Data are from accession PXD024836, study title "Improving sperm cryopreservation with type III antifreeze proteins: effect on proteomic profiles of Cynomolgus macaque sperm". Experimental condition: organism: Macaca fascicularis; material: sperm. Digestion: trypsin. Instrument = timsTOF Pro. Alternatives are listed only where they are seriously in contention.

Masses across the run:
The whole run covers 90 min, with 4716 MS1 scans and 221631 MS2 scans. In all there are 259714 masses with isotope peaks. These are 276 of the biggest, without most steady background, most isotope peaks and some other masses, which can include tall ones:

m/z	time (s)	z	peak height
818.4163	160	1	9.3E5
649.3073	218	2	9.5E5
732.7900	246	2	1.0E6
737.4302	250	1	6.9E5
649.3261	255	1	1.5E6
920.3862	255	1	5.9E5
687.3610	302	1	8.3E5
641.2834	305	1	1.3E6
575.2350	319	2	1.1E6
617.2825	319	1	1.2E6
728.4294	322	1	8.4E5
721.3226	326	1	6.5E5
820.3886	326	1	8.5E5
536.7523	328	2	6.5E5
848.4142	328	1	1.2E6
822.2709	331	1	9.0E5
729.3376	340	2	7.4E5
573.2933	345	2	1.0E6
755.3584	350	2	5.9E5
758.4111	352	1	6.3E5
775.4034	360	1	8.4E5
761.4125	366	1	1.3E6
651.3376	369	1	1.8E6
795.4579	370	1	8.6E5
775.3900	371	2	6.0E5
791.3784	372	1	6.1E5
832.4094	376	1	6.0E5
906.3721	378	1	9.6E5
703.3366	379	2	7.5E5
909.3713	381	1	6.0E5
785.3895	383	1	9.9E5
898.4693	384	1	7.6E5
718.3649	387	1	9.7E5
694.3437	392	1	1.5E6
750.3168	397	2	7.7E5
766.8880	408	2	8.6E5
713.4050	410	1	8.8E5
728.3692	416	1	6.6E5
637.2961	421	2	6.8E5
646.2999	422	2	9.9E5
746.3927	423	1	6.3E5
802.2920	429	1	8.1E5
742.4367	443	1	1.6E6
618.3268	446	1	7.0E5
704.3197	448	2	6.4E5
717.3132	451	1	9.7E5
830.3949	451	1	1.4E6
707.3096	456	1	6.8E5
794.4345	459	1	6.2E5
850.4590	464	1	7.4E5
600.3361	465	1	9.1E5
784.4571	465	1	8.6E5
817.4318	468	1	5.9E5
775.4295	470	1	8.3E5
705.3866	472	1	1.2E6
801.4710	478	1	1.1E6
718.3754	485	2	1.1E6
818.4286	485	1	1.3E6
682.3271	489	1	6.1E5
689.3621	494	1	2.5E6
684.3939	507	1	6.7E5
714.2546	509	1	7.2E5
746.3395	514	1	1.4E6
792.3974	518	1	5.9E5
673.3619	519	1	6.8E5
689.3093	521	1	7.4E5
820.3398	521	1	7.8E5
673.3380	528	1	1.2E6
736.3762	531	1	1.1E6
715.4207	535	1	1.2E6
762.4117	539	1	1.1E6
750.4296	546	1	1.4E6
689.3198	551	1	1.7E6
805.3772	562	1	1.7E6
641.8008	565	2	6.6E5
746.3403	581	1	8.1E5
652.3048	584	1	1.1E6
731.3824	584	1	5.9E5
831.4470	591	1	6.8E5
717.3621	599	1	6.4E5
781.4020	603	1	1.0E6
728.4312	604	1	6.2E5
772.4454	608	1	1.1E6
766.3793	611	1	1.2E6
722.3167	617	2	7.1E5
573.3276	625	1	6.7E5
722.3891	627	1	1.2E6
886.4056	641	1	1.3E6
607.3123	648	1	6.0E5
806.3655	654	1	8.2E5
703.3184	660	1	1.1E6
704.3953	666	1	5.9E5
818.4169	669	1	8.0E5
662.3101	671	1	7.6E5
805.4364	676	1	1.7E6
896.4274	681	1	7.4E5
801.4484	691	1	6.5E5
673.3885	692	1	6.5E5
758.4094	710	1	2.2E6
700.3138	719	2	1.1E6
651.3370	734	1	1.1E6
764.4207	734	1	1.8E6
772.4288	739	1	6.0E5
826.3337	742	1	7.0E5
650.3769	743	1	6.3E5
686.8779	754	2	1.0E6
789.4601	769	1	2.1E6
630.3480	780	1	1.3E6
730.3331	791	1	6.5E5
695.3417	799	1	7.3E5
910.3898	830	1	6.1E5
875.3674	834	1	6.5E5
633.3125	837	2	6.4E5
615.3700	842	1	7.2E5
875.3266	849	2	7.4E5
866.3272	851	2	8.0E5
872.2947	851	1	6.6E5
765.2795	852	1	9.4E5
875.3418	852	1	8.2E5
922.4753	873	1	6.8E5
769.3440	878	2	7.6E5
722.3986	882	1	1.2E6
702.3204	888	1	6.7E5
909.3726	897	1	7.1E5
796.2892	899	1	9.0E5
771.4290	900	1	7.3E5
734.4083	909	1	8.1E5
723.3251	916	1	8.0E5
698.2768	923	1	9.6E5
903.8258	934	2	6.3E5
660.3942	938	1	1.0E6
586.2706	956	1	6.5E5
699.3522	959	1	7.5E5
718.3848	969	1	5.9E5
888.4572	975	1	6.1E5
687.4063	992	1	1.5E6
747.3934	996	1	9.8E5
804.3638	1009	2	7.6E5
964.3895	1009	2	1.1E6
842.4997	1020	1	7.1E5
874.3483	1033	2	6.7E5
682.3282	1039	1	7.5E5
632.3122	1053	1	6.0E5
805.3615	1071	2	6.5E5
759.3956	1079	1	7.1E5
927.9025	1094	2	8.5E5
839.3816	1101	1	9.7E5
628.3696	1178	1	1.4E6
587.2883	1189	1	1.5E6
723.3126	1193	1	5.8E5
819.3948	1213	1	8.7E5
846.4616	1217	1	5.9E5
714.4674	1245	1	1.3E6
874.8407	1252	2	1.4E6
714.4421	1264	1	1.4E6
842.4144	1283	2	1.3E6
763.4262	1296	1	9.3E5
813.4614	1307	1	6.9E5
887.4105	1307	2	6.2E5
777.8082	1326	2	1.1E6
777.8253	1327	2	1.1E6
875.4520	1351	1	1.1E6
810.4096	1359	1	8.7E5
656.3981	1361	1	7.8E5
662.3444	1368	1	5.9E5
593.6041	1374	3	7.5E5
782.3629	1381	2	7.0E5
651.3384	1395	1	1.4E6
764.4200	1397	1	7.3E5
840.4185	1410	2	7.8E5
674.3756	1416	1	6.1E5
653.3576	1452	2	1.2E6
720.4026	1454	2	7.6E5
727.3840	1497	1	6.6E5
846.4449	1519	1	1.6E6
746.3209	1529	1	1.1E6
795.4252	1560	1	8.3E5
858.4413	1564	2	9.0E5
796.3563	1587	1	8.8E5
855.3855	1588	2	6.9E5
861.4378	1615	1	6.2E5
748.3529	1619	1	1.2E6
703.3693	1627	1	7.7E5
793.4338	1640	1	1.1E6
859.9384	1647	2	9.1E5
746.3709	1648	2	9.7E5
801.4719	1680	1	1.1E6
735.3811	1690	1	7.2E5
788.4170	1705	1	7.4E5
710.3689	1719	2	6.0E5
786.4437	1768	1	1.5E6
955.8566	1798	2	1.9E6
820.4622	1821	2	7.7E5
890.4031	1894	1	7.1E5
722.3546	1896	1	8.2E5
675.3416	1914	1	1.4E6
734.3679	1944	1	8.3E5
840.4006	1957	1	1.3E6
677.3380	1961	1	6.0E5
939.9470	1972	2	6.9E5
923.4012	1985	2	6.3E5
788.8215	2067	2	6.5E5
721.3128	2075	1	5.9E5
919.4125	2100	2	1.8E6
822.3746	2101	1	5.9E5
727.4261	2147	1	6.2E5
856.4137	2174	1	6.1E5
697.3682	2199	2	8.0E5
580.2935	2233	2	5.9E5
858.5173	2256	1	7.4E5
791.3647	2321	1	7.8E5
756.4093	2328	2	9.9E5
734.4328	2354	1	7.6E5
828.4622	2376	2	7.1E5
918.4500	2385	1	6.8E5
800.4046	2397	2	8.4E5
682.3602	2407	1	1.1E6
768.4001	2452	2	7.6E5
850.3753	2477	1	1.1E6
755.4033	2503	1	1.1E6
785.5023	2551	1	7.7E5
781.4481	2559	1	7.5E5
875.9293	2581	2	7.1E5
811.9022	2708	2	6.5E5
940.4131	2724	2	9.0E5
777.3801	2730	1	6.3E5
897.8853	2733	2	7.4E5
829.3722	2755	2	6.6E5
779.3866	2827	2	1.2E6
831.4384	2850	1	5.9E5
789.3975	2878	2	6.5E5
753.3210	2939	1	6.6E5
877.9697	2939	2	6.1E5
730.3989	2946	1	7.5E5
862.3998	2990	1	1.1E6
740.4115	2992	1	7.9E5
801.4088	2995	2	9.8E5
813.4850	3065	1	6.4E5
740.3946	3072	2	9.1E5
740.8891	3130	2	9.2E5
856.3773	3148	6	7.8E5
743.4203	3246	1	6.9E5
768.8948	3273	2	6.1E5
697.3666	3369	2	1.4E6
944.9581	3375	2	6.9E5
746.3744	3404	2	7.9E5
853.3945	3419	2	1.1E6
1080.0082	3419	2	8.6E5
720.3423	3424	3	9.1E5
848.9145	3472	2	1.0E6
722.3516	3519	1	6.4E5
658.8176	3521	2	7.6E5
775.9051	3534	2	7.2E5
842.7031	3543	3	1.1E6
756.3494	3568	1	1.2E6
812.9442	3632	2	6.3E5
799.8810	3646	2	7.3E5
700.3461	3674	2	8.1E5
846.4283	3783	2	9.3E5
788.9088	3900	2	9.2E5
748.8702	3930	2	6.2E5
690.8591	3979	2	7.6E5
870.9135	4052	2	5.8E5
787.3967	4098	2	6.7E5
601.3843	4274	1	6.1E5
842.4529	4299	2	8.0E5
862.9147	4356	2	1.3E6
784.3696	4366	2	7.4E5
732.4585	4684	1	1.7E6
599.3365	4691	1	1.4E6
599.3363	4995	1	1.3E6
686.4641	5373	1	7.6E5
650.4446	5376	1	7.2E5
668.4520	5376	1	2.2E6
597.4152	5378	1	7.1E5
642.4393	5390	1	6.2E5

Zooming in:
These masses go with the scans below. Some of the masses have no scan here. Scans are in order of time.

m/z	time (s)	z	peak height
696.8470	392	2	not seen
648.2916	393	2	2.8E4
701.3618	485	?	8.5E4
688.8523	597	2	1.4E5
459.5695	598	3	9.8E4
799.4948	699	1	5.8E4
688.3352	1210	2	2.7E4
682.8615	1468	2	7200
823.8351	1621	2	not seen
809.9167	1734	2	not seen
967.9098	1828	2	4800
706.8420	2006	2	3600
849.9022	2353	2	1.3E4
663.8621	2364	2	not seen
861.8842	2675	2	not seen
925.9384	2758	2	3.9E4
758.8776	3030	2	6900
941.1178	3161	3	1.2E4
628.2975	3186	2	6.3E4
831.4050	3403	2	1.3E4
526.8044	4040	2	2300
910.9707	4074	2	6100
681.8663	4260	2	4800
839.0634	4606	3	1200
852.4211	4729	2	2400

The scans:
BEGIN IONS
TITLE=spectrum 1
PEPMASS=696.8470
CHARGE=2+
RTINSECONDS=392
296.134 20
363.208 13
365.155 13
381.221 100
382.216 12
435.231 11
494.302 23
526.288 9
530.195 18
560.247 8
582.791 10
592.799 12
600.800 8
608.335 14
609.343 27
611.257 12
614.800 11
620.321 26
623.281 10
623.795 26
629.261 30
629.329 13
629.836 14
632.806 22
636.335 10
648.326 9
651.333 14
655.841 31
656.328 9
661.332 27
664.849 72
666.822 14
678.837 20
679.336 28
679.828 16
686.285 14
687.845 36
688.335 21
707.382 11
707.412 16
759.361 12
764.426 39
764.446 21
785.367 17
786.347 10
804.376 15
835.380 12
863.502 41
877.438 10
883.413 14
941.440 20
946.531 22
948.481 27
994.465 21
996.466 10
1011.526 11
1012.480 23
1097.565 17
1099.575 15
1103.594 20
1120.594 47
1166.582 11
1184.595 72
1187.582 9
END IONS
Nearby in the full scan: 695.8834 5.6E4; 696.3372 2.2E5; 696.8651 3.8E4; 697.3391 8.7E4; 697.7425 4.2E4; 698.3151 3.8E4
Best hit: AHSSM[+15.9949]VGVNLPHK
Reliability: near certain
Ions assigned: 381.221 y3; 494.302 y4; 608.335 y5; 707.412 y6; 764.446 y7; 863.502 y8; 1097.565 y10; 1184.595 y11; 592.799 y11(2+); 661.332 y12(2+); 296.134 b3; 530.195 b5; 629.261 b6; 686.285 b7; 785.367 b8; 1012.480 b10; 623.795 b12(2+); 363.208 y3-H2O; 946.531 y9-CH4SO; 1120.594 y11-CH4SO; 1166.582 y11-H2O; 629.329 y12-CH4SO(2+); 365.155 b4-H2O; 611.257 b6-H2O; 948.481 b10-CH4SO; 994.465 b10-H2O; 614.800 b12-H2O(2+); 664.849 precursor-CH4SO(2+); 687.845 precursor-H2O(2+); 688.335 precursor-NH3(2+); 629.836 y12-CH4SO(2+) iso1

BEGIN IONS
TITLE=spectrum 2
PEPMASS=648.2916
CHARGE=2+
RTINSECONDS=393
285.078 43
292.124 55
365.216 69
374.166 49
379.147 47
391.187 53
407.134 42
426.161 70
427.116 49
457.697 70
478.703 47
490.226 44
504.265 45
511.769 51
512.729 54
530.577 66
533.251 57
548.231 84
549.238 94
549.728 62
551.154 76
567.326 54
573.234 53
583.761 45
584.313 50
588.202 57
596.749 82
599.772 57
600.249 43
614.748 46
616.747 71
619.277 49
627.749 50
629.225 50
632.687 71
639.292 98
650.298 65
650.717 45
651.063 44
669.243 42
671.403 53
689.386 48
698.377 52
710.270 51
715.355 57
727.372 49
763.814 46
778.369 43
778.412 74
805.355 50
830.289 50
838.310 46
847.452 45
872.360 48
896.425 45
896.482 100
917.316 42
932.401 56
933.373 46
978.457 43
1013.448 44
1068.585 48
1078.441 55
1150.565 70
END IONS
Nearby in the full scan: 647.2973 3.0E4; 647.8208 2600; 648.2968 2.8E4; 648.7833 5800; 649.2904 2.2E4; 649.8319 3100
Best hit: ISYQS[-18.0106]SSAEEGR
Reliability: long shot
Lower-ranked matches: ISYQSS[-18.0106]SAEEGR (long shot); ISYQSSS[-18.0106]AEEGR (long shot)
Ions assigned under the best match: 490.226 y4; 932.401 y9; 548.231 y10(2+); 457.697 y9-H2O(2+); 1078.441 y10-NH3; 639.292 precursor-H2O(2+)

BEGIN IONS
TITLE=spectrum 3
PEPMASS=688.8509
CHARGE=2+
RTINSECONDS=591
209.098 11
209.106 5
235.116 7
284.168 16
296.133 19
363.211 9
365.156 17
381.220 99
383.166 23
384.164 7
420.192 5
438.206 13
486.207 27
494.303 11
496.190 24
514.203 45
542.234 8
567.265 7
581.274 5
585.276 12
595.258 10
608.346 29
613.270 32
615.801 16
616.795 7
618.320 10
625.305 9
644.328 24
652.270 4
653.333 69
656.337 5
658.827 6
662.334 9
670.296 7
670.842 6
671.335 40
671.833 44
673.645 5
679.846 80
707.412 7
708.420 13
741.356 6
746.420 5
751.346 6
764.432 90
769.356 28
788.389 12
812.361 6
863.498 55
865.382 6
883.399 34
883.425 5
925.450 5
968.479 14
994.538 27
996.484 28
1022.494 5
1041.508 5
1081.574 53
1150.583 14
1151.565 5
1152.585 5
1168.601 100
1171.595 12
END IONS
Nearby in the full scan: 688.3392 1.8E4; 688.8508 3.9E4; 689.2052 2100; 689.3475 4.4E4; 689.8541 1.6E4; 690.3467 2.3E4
Relative to scan 1, the neutral mass is about 15.99 Da lighter. Recurring here: that scan's b3, y3, y4, y5, y6, y7 and y8. Shifted by that mass, divided by the ion's charge: scan 1's b5 to 514.203, b6 to 613.270, b7 to 670.296, b10 to 996.484, b12(2+) to 615.801.
Best hit: AHSSMVGVNLPHK
Reliability: near certain
Ions assigned: 284.168 y2; 381.220 y3; 494.303 y4; 608.346 y5; 707.412 y6; 764.432 y7; 863.498 y8; 994.538 y9; 1081.574 y10; 1168.601 y11; 653.333 y12(2+); 209.098 b2; 296.133 b3; 383.166 b4; 514.203 b5; 613.270 b6; 670.296 b7; 769.356 b8; 883.399 b9; 996.484 b10; 615.801 b12(2+); 363.211 y3-H2O; 1150.583 y11-H2O; 1151.565 y11-NH3; 644.328 y12-H2O(2+); 365.156 b4-H2O; 496.190 b5-H2O; 595.258 b6-H2O; 751.346 b8-H2O; 865.382 b9-H2O; 486.207 a5; 585.276 a6; 679.846 precursor-H2O(2+); 235.116 int. PH

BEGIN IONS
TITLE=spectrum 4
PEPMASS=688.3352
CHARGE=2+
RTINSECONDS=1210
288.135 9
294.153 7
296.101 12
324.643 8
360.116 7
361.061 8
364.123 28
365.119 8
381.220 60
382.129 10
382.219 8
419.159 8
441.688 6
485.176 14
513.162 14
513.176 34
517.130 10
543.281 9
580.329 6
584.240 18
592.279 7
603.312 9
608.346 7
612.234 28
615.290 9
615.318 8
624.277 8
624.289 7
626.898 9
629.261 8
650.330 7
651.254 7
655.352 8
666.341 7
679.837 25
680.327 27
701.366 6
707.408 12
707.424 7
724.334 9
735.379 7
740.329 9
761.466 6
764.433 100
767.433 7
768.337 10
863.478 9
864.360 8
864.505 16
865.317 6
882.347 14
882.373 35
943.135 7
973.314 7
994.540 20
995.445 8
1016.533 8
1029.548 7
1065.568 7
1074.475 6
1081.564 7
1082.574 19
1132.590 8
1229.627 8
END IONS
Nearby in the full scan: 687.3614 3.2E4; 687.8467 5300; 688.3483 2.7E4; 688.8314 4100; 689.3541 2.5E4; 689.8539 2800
Best hit: no reliable match

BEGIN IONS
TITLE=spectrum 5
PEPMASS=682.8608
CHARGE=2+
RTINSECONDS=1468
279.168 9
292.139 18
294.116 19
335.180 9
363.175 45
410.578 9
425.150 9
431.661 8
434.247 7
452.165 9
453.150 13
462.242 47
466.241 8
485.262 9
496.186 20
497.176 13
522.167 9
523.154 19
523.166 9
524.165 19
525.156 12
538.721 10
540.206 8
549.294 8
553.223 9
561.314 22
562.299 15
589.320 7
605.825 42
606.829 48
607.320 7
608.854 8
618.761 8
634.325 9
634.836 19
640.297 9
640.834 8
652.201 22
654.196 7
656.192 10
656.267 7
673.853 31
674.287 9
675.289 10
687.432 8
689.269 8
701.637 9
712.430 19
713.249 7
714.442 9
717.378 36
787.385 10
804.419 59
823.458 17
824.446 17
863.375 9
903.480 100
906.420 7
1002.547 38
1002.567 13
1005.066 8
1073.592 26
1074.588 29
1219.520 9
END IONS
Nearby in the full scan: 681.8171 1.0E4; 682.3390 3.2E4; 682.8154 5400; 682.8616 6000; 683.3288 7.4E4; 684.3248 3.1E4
Best hit: PGHAVVSQSDVLR
Reliability: near certain
Ions assigned: 589.320 y5; 717.378 y6; 804.419 y7; 903.480 y8; 1002.567 y9; 1073.592 y10; 605.825 y11(2+); 634.325 y12(2+); 292.139 b3; 363.175 b4; 462.242 b5; 561.314 b6; 485.262 y4-NH3; 787.385 y7-NH3; 335.180 a4; 434.247 a5; 673.853 precursor-H2O(2+); 1074.588 y10 iso1

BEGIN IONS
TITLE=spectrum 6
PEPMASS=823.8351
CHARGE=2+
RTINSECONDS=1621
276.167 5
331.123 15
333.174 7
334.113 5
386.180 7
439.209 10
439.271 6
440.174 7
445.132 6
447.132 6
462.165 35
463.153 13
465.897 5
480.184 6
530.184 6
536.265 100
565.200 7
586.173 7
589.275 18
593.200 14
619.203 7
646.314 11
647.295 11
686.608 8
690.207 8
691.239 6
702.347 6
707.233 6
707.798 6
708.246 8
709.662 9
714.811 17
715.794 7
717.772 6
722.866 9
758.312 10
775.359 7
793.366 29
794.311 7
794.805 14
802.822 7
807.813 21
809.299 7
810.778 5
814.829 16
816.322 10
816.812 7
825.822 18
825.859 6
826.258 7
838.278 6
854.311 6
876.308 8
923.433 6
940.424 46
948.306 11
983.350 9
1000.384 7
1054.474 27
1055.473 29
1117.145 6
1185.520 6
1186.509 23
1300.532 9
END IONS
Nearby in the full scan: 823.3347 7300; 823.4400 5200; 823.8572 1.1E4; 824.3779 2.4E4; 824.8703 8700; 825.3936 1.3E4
Best hit: MSQDMNFEQPYEK
Reliability: near certain
Ions assigned: 439.209 y3; 536.265 y4; 793.366 y6; 940.424 y7; 1054.474 y8; 1185.520 y9; 1300.532 y10; 714.811 y11(2+); 758.312 y12(2+); 462.165 b4; 593.200 b5; 707.233 b6; 854.311 b7; 983.350 b8; 646.314 y5-H2O; 647.295 y5-NH3; 775.359 y6-H2O; 445.132 b4-NH3; 690.207 b6-NH3; 814.829 precursor-H2O(2+); 331.123 int. SQD; 1055.473 y8 iso1

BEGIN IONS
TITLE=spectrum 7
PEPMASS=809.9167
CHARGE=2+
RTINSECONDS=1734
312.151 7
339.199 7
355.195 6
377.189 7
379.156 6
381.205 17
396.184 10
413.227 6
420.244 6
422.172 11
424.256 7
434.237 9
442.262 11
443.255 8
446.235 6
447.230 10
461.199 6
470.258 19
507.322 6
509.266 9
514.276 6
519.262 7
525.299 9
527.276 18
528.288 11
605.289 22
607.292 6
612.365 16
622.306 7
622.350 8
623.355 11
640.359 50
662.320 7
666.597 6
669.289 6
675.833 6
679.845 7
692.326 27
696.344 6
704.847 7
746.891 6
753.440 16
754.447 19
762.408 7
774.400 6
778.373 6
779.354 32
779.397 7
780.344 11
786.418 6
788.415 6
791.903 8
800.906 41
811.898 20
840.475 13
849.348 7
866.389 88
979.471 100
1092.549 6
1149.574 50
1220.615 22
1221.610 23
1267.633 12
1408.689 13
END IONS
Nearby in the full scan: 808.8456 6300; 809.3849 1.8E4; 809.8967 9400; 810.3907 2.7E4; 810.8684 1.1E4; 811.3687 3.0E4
Best hit: PLSTAGILSSSSAASNR
Reliability: near certain
Ions assigned: 447.230 y4; 605.289 y6; 692.326 y7; 779.354 y8; 866.389 y9; 979.471 y10; 1092.549 y11; 1149.574 y12; 1220.615 y13; 1408.689 y15; 704.847 y15(2+); 470.258 b5; 527.276 b6; 640.359 b7; 753.440 b8; 840.475 b9; 381.205 b4-H2O; 509.266 b6-H2O; 622.350 b7-H2O; 442.262 a5; 612.365 a7; 800.906 precursor-H2O(2+); 1221.610 y13 iso1

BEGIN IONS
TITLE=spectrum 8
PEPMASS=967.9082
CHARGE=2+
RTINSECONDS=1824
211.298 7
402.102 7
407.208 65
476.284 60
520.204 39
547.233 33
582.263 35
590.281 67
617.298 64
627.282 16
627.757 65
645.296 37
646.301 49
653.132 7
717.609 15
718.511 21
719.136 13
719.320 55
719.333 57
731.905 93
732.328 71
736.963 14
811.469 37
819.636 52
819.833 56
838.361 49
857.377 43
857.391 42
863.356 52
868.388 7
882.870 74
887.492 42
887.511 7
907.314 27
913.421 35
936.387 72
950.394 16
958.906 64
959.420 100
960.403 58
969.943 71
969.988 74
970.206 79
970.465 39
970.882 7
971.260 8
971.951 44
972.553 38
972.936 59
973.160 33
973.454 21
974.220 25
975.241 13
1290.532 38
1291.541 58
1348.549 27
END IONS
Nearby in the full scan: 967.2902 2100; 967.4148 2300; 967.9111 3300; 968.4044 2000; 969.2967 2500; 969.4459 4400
Best hit: GIQC[+57.0215]SVSMSEHEANTER
Reliability: toss-up
Ions assigned: 590.281 y5; 719.333 y6; 1290.532 y11; 882.870 y15(2+); 645.296 b6; 732.328 b7; 863.356 b8; 950.394 b9; 838.361 y7-H2O; 627.282 b6-H2O; 617.298 a6; 958.906 precursor-H2O(2+); 959.420 precursor-NH3(2+); 1291.541 y11 iso1

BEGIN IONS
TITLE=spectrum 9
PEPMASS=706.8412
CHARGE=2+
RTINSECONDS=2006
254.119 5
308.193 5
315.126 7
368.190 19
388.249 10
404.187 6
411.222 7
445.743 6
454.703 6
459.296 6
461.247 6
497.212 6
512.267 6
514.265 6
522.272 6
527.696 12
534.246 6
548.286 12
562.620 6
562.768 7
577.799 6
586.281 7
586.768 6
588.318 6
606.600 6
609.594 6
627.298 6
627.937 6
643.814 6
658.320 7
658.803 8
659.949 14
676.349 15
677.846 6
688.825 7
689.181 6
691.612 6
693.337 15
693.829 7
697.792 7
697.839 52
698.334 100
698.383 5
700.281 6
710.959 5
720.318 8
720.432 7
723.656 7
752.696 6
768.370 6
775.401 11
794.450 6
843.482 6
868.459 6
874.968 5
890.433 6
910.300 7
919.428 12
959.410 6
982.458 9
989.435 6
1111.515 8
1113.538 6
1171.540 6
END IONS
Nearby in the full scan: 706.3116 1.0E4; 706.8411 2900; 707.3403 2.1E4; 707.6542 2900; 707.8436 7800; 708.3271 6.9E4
Best hit: QLGSHDVQEMLR
Reliability: likely
Ions assigned: 548.286 y4; 676.349 y5; 775.401 y6; 890.433 y7; 1171.540 y10; 586.281 y10(2+); 368.190 b4-H2O; 720.318 b7-NH3; 697.839 precursor-H2O(2+); 698.334 precursor-NH3(2+)

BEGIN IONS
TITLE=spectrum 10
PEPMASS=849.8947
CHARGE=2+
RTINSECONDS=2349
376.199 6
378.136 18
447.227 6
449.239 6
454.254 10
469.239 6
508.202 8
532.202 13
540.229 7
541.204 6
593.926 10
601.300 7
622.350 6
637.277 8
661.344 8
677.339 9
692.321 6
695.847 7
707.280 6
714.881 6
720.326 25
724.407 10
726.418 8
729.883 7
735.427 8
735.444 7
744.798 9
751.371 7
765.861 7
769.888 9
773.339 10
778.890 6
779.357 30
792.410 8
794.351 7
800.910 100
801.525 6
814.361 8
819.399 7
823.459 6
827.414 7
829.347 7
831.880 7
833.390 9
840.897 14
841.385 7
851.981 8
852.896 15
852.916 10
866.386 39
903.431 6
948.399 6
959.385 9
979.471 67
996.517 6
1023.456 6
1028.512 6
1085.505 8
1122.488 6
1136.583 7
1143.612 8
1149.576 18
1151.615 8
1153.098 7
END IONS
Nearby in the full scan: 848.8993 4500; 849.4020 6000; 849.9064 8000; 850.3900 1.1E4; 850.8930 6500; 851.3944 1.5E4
Against scan 7, the neutral mass is about 79.96 Da heavier. Recurring here: that scan's y4, y7, y8, y9, y10 and y12. Moved by the same mass: scan 7's b7 to 720.326.
Best hit: PLS[+79.9663]TAGILSSSSAASNR
Reliability: very likely
Lower-ranked matches: PLST[+79.9663]AGILSSSSAASNR (long shot)
Ions assigned under the best match: 447.227 y4; 692.321 y7; 779.357 y8; 866.386 y9; 979.471 y10; 1149.576 y12; 378.136 b3; 720.326 b7; 695.847 y15-H3PO4(2+); 622.350 b7-H3PO4; 735.427 b8-H3PO4; 996.517 b11-H3PO4; 800.910 precursor-H3PO4(2+); 840.897 precursor-H2O(2+); 841.385 precursor-NH3(2+)

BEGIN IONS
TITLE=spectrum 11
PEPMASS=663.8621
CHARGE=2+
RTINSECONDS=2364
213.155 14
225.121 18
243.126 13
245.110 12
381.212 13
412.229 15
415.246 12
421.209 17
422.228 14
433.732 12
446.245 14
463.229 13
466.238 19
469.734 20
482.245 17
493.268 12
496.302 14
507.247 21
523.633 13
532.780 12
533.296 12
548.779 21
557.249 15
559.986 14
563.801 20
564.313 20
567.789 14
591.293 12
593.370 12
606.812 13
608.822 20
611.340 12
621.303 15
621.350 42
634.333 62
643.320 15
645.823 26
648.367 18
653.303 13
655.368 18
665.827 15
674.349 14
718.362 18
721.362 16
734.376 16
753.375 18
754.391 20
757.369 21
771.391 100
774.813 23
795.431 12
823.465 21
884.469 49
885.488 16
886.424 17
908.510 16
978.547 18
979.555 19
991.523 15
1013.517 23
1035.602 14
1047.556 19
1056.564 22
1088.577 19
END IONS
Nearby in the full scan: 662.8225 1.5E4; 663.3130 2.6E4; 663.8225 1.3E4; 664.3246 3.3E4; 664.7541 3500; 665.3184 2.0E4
Best hit: SLLELHTLASDK
Reliability: near certain
Ions assigned: 533.296 y5; 634.333 y6; 771.391 y7; 884.469 y8; 1013.517 y9; 563.801 y10(2+); 978.547 b9; 245.110 y2-NH3; 753.375 y7-H2O; 433.732 y8-H2O(2+); 611.340 y11-H2O(2+); 1047.556 b10-H2O; 493.268 int. LELH; 979.555 b9 iso1

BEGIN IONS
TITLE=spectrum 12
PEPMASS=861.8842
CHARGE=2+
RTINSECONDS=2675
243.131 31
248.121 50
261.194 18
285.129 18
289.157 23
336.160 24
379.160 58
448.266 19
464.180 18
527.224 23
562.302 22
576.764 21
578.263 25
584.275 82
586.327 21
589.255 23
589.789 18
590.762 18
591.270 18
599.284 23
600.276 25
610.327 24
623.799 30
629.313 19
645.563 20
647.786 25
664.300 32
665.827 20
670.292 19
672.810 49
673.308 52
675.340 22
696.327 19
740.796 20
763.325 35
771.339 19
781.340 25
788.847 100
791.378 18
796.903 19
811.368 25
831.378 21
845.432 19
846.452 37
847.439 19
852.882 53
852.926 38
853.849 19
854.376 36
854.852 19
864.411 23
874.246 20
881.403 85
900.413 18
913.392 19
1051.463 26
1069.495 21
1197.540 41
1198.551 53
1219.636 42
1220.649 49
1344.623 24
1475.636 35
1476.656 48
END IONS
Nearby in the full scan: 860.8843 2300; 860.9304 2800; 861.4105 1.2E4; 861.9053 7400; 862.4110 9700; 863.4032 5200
Best hit: FHLGEPEASTQFMTQ
Reliability: near certain
Ions assigned: 248.121 y2; 379.160 y3; 913.392 y8; 285.129 b2; 584.275 b5; 881.403 b8; 1069.495 b10; 1197.540 b11; 599.284 b11(2+); 1344.623 b12; 672.810 b12(2+); 1475.636 b13; 788.847 b14(2+); 1051.463 b10-H2O; 590.762 b11-NH3(2+); 664.300 b12-NH3(2+); 852.882 precursor-H2O(2+); 673.308 b12(2+) iso1; 1198.551 b11 iso1

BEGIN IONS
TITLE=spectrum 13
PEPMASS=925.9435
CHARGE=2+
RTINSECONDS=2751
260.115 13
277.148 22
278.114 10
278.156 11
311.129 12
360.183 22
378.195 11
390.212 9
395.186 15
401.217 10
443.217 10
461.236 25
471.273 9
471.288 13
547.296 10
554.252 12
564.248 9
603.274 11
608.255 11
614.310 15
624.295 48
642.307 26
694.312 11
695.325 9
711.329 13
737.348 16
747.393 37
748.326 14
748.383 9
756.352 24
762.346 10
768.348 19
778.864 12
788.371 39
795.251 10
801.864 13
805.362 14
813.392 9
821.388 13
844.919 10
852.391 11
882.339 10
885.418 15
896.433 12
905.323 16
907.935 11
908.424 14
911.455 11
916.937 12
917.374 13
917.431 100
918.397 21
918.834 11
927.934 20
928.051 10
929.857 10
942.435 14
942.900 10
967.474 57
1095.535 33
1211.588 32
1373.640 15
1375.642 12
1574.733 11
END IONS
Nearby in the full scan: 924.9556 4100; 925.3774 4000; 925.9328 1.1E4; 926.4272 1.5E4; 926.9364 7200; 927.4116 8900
Best hit: YLTTYNQGYFENIPK
Reliability: near certain
Ions assigned: 471.288 y4; 747.393 y6; 967.474 y8; 1095.535 y9; 737.348 y12(2+); 1574.733 y13; 277.148 b2; 378.195 b3; 642.307 b5; 756.352 b6; 778.864 y13-H2O(2+); 360.183 b3-H2O; 461.236 b4-H2O; 624.295 b5-H2O; 614.310 a5; 916.937 precursor-H2O(2+); 917.431 precursor-NH3(2+)

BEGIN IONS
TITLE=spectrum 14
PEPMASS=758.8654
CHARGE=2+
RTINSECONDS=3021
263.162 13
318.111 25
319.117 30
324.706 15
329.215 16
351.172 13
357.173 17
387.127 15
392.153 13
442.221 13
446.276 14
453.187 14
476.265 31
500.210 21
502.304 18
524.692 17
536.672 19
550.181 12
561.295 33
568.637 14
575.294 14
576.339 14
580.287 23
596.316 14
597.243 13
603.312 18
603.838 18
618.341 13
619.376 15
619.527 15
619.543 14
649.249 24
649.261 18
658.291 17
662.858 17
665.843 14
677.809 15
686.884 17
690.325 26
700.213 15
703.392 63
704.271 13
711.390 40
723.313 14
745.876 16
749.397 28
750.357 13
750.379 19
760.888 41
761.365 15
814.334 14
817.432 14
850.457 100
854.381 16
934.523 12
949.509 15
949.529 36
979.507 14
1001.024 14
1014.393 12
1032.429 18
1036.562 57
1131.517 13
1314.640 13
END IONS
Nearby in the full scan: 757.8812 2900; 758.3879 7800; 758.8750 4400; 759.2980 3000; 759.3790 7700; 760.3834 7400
Best hit: MADYSVFQVEISK
Reliability: near certain
Ions assigned: 476.265 y4; 703.392 y6; 850.457 y7; 949.529 y8; 1036.562 y9; 1314.640 y11; 318.111 b3; 814.334 b7; 329.215 y3-H2O; 550.181 b5-H2O; 649.261 b6-H2O; 750.357 precursor-NH3(2+); 357.173 int. QVE

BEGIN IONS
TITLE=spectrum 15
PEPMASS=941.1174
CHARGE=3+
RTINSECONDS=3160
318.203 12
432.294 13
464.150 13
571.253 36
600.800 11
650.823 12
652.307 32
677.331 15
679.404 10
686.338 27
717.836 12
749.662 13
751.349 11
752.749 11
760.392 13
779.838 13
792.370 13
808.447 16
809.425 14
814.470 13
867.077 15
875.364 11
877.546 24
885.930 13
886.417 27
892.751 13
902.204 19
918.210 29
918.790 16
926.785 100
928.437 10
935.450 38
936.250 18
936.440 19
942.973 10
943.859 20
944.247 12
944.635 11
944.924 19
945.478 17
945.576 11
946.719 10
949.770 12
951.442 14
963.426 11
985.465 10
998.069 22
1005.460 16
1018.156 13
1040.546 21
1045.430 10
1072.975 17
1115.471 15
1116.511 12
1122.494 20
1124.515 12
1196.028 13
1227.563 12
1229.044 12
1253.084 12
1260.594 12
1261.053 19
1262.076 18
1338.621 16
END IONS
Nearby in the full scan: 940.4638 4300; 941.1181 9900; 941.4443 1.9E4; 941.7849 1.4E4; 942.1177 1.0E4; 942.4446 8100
Best hit: LVRPEVDVMC[+57.0215]TAFHDNEETFLKK[+43.0058]
Reliability: long shot
Lower-ranked matches: LVRPEVDVMC[+57.0215]TAFHDNEETFLK[+43.0058]K (long shot)
Ions assigned under the best match: 679.404 y5; 808.447 y6; 652.307 y10(2+); 650.823 b11(2+); 686.338 b12(2+); 885.930 b15(2+); 1122.494 b19(2+); 1196.028 b20(2+); 677.331 b12-H2O(2+); 751.349 b13-NH3(2+); 935.450 precursor-NH3(3+)

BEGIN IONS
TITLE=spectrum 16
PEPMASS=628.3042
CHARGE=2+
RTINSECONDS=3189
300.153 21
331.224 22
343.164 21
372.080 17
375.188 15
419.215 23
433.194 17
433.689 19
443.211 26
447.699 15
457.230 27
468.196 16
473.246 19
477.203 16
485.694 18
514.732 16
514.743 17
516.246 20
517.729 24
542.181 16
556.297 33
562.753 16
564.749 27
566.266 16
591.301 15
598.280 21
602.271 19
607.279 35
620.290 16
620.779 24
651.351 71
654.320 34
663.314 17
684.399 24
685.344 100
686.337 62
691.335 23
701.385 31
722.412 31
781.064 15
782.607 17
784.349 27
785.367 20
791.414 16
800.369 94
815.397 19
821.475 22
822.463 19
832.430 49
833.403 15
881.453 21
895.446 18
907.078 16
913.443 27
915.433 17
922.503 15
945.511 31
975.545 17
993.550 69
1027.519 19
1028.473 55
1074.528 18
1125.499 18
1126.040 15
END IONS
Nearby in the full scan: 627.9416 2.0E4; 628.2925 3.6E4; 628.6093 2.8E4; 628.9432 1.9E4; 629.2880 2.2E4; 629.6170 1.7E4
Best hit: LNDLDELMHR
Reliability: near certain
Ions assigned: 443.211 y3; 556.297 y4; 685.344 y5; 800.369 y6; 913.443 y7; 457.230 y7(2+); 1028.473 y8; 514.743 y8(2+); 343.164 b3; 895.446 y7-H2O; 1125.499 y9-NH3; 562.753 y9-H2O(2+)

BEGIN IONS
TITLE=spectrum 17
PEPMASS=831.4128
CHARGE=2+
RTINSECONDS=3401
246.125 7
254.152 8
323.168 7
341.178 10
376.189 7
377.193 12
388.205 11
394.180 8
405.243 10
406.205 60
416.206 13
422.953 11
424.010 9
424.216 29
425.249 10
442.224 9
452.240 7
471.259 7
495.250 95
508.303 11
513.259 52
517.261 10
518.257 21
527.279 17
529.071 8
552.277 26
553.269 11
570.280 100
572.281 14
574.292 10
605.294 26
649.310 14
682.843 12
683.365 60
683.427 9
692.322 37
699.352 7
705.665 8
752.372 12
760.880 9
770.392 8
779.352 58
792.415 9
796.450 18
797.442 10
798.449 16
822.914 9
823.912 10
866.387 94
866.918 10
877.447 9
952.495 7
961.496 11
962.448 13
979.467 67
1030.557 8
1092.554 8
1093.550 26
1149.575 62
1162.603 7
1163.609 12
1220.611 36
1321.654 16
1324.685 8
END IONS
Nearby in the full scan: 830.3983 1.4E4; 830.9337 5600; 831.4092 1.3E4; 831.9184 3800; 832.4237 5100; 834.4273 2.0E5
Relative to scan 7, this peptide measures about 42.99 Da heavier. Recurring here: that scan's y6, y7, y8, y9, y10, y11, y12 and y13. Shifted by that mass: that scan's b5 to 513.259, b6 to 570.280, b7 to 683.365, b8 to 796.450.
Best hit: [+43.0058]-PLSTAGILSSSSAASNR
Reliability: very likely
Ions assigned: 376.189 y3; 518.257 y5; 605.294 y6; 692.322 y7; 779.352 y8; 866.387 y9; 979.467 y10; 1092.554 y11; 1149.575 y12; 1220.611 y13; 1321.654 y14; 341.178 b3; 442.224 b4; 513.259 b5; 570.280 b6; 683.365 b7; 796.450 b8; 962.448 y10-NH3; 323.168 b3-H2O; 424.216 b4-H2O; 495.250 b5-H2O; 552.277 b6-H2O; 952.495 b10-H2O

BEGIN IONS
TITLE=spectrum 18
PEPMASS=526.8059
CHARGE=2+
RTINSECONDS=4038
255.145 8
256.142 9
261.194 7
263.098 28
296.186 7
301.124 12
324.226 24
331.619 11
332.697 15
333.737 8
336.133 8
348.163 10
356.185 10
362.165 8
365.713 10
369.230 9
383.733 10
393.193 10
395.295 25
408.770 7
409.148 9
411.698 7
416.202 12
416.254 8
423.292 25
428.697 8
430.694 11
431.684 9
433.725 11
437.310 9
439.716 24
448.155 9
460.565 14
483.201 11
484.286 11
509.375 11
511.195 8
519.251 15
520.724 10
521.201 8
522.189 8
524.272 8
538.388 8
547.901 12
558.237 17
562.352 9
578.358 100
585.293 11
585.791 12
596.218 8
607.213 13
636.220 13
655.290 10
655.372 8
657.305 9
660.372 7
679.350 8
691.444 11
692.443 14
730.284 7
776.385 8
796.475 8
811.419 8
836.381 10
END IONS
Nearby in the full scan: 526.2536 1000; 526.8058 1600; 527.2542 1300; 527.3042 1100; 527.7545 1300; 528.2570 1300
Best hit: FDVIPILVH
Reliability: very likely
Ions assigned: 255.145 y2; 578.358 y5; 691.444 y6; 263.098 b2; 362.165 b3

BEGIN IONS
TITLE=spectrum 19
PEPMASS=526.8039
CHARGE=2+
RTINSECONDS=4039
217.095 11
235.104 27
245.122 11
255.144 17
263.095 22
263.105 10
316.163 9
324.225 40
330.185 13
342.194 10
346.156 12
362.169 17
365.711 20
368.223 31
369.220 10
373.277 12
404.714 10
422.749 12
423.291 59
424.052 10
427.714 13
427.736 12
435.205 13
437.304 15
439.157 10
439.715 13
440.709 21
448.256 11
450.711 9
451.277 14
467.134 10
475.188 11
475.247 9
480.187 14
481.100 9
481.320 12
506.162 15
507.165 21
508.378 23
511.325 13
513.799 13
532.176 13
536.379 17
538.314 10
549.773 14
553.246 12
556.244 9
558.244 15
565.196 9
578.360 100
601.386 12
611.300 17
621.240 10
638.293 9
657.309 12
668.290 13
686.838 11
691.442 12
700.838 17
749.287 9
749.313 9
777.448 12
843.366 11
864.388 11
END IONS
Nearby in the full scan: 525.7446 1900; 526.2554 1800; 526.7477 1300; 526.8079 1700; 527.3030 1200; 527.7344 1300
Same precursor as scan 18 and at about the same time. The peaks in common include scan 18's b2, b3, y2, y5 and y6.
Best hit: FDVIPILVH
Reliability: near certain
Ions assigned: 255.144 y2; 368.223 y3; 481.320 y4; 578.360 y5; 691.442 y6; 263.105 b2; 362.169 b3; 475.247 b4; 235.104 a2; 324.225 int. IPI; 423.291 int. VIPI

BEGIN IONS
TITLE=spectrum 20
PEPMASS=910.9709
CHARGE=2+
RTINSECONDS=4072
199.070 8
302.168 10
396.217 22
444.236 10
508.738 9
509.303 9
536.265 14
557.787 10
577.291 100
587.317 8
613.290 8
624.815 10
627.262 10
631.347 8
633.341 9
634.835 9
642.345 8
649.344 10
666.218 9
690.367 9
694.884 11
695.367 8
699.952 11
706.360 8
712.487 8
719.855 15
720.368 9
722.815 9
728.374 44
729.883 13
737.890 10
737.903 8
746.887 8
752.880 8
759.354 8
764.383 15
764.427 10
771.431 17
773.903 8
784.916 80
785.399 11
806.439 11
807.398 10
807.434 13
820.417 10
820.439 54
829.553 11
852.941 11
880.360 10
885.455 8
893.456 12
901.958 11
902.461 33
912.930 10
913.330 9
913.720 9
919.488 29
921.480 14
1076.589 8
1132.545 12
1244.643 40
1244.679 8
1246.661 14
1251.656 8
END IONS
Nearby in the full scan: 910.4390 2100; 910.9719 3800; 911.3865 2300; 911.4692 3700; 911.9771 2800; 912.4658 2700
Best hit: TSLSFLNRPDLPNLAY
Reliability: near certain
Ions assigned: 577.291 y5; 690.367 y6; 902.461 y8; 302.168 b3; 536.265 b5; 649.344 b6; 919.488 b8; 1244.643 b11; 728.374 b13(2+); 784.916 b14(2+); 820.439 b15(2+); 634.835 y11-NH3(2+); 719.855 b13-NH3(2+); 901.958 precursor-H2O(2+); 396.217 int. PNLA

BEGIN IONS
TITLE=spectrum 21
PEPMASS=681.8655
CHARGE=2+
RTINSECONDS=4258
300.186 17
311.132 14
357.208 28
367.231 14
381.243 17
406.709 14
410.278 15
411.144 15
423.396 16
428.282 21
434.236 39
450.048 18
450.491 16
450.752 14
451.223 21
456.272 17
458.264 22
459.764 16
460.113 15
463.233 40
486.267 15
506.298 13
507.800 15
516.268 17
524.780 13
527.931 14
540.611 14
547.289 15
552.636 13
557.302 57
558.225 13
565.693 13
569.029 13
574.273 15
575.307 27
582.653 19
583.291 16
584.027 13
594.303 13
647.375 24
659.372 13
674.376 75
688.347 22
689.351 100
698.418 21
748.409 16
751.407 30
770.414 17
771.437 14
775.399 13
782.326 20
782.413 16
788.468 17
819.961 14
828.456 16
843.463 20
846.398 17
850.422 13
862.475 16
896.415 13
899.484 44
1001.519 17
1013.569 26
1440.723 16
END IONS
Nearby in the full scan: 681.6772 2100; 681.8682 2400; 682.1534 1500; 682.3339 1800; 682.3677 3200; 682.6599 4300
Best hit: LVSGVFAPQIFAN
Reliability: likely
Ions assigned: 689.351 y6; 300.186 b3; 357.208 b4; 456.272 b5; 674.376 b7; 899.484 b9; 428.282 a5; 486.267 int. PQIF; 557.302 int. PQIFA

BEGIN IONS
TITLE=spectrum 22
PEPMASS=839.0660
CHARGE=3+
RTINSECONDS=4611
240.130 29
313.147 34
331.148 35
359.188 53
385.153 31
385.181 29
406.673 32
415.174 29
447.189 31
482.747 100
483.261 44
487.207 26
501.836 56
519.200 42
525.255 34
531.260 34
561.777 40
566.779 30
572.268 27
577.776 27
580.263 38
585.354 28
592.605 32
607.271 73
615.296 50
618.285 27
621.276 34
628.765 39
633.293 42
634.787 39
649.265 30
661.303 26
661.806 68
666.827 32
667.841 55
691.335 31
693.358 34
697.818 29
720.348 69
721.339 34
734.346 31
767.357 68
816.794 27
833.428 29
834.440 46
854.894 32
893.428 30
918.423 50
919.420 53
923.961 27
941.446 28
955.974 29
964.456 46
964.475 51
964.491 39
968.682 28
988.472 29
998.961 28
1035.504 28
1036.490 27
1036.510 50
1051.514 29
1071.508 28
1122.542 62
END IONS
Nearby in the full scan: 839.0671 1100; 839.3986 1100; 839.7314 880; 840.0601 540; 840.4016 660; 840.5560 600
Best hit: GTVTAANSSFLTDGASAMLIMAEEK
Reliability: very likely
Ions assigned: 607.271 y5; 720.348 y6; 833.428 y7; 964.491 y8; 482.747 y8(2+); 1035.504 y9; 1122.542 y10; 561.777 y10(2+); 359.188 b4; 615.296 b7; 854.894 y16-H2O(2+); 998.961 y19-H2O(2+); 240.130 b3-H2O; 483.261 b6-H2O; 918.423 b10-H2O; 919.420 b10-NH3

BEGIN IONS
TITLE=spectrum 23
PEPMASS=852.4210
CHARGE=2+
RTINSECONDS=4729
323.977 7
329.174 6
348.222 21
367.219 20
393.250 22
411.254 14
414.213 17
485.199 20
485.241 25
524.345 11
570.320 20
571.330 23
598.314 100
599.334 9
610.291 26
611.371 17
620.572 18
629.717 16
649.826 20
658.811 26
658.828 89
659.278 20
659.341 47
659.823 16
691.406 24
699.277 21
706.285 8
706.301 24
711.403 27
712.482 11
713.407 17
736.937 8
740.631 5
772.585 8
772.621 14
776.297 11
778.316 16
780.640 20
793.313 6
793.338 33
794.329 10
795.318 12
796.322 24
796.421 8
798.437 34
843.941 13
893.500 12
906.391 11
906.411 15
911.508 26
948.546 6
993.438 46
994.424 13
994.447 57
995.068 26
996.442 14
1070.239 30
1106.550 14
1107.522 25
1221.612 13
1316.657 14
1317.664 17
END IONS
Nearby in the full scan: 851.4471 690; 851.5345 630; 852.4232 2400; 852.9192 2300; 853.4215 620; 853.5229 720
Best hit: [-17.0265]-QYIPILSISC[+57.0215]NPGMK
Reliability: near certain
Ions assigned: 706.301 y6; 793.338 y7; 906.411 y8; 993.438 y9; 1106.550 y10; 1316.657 y12; 658.828 y12(2+); 485.241 b4; 598.314 b5; 711.403 b6; 798.437 b7; 911.508 b8; 414.213 y4-H2O; 776.297 y7-NH3; 649.826 y12-H2O(2+); 893.500 b8-H2O; 411.254 int. PILS; 611.371 int. PILSIS; 994.447 y9 iso1; 1317.664 y12 iso1

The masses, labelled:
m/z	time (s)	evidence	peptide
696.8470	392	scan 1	AHSSM[+15.9949]VGVNLPHK
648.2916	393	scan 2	ISYQS[-18.0106]SSAEEGR (only a guess)
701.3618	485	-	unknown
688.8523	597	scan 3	AHSSMVGVNLPHK
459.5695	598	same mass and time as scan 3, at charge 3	AHSSMVGVNLPHK
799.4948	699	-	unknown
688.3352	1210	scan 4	unknown
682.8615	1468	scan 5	PGHAVVSQSDVLR
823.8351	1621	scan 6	MSQDMNFEQPYEK
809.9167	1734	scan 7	PLSTAGILSSSSAASNR
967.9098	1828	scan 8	GIQC[+57.0215]SVSMSEHEANTER (uncertain)
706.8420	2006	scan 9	QLGSHDVQEMLR (uncertain)
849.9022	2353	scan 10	PLS[+79.9663]TAGILSSSSAASNR (site uncertain)
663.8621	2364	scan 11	SLLELHTLASDK
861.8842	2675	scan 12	FHLGEPEASTQFMTQ
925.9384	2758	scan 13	YLTTYNQGYFENIPK
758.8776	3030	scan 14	MADYSVFQVEISK
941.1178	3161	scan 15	LVRPEVDVMC[+57.0215]TAFHDNEETFLKK[+43.0058] (only a guess)
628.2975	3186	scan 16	LNDLDELMHR
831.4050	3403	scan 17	[+43.0058]-PLSTAGILSSSSAASNR
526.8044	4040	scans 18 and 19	FDVIPILVH
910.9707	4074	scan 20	TSLSFLNRPDLPNLAY
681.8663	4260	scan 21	LVSGVFAPQIFAN (uncertain)
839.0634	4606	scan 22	GTVTAANSSFLTDGASAMLIMAEEK
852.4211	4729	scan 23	[-17.0265]-QYIPILSISC[+57.0215]NPGMK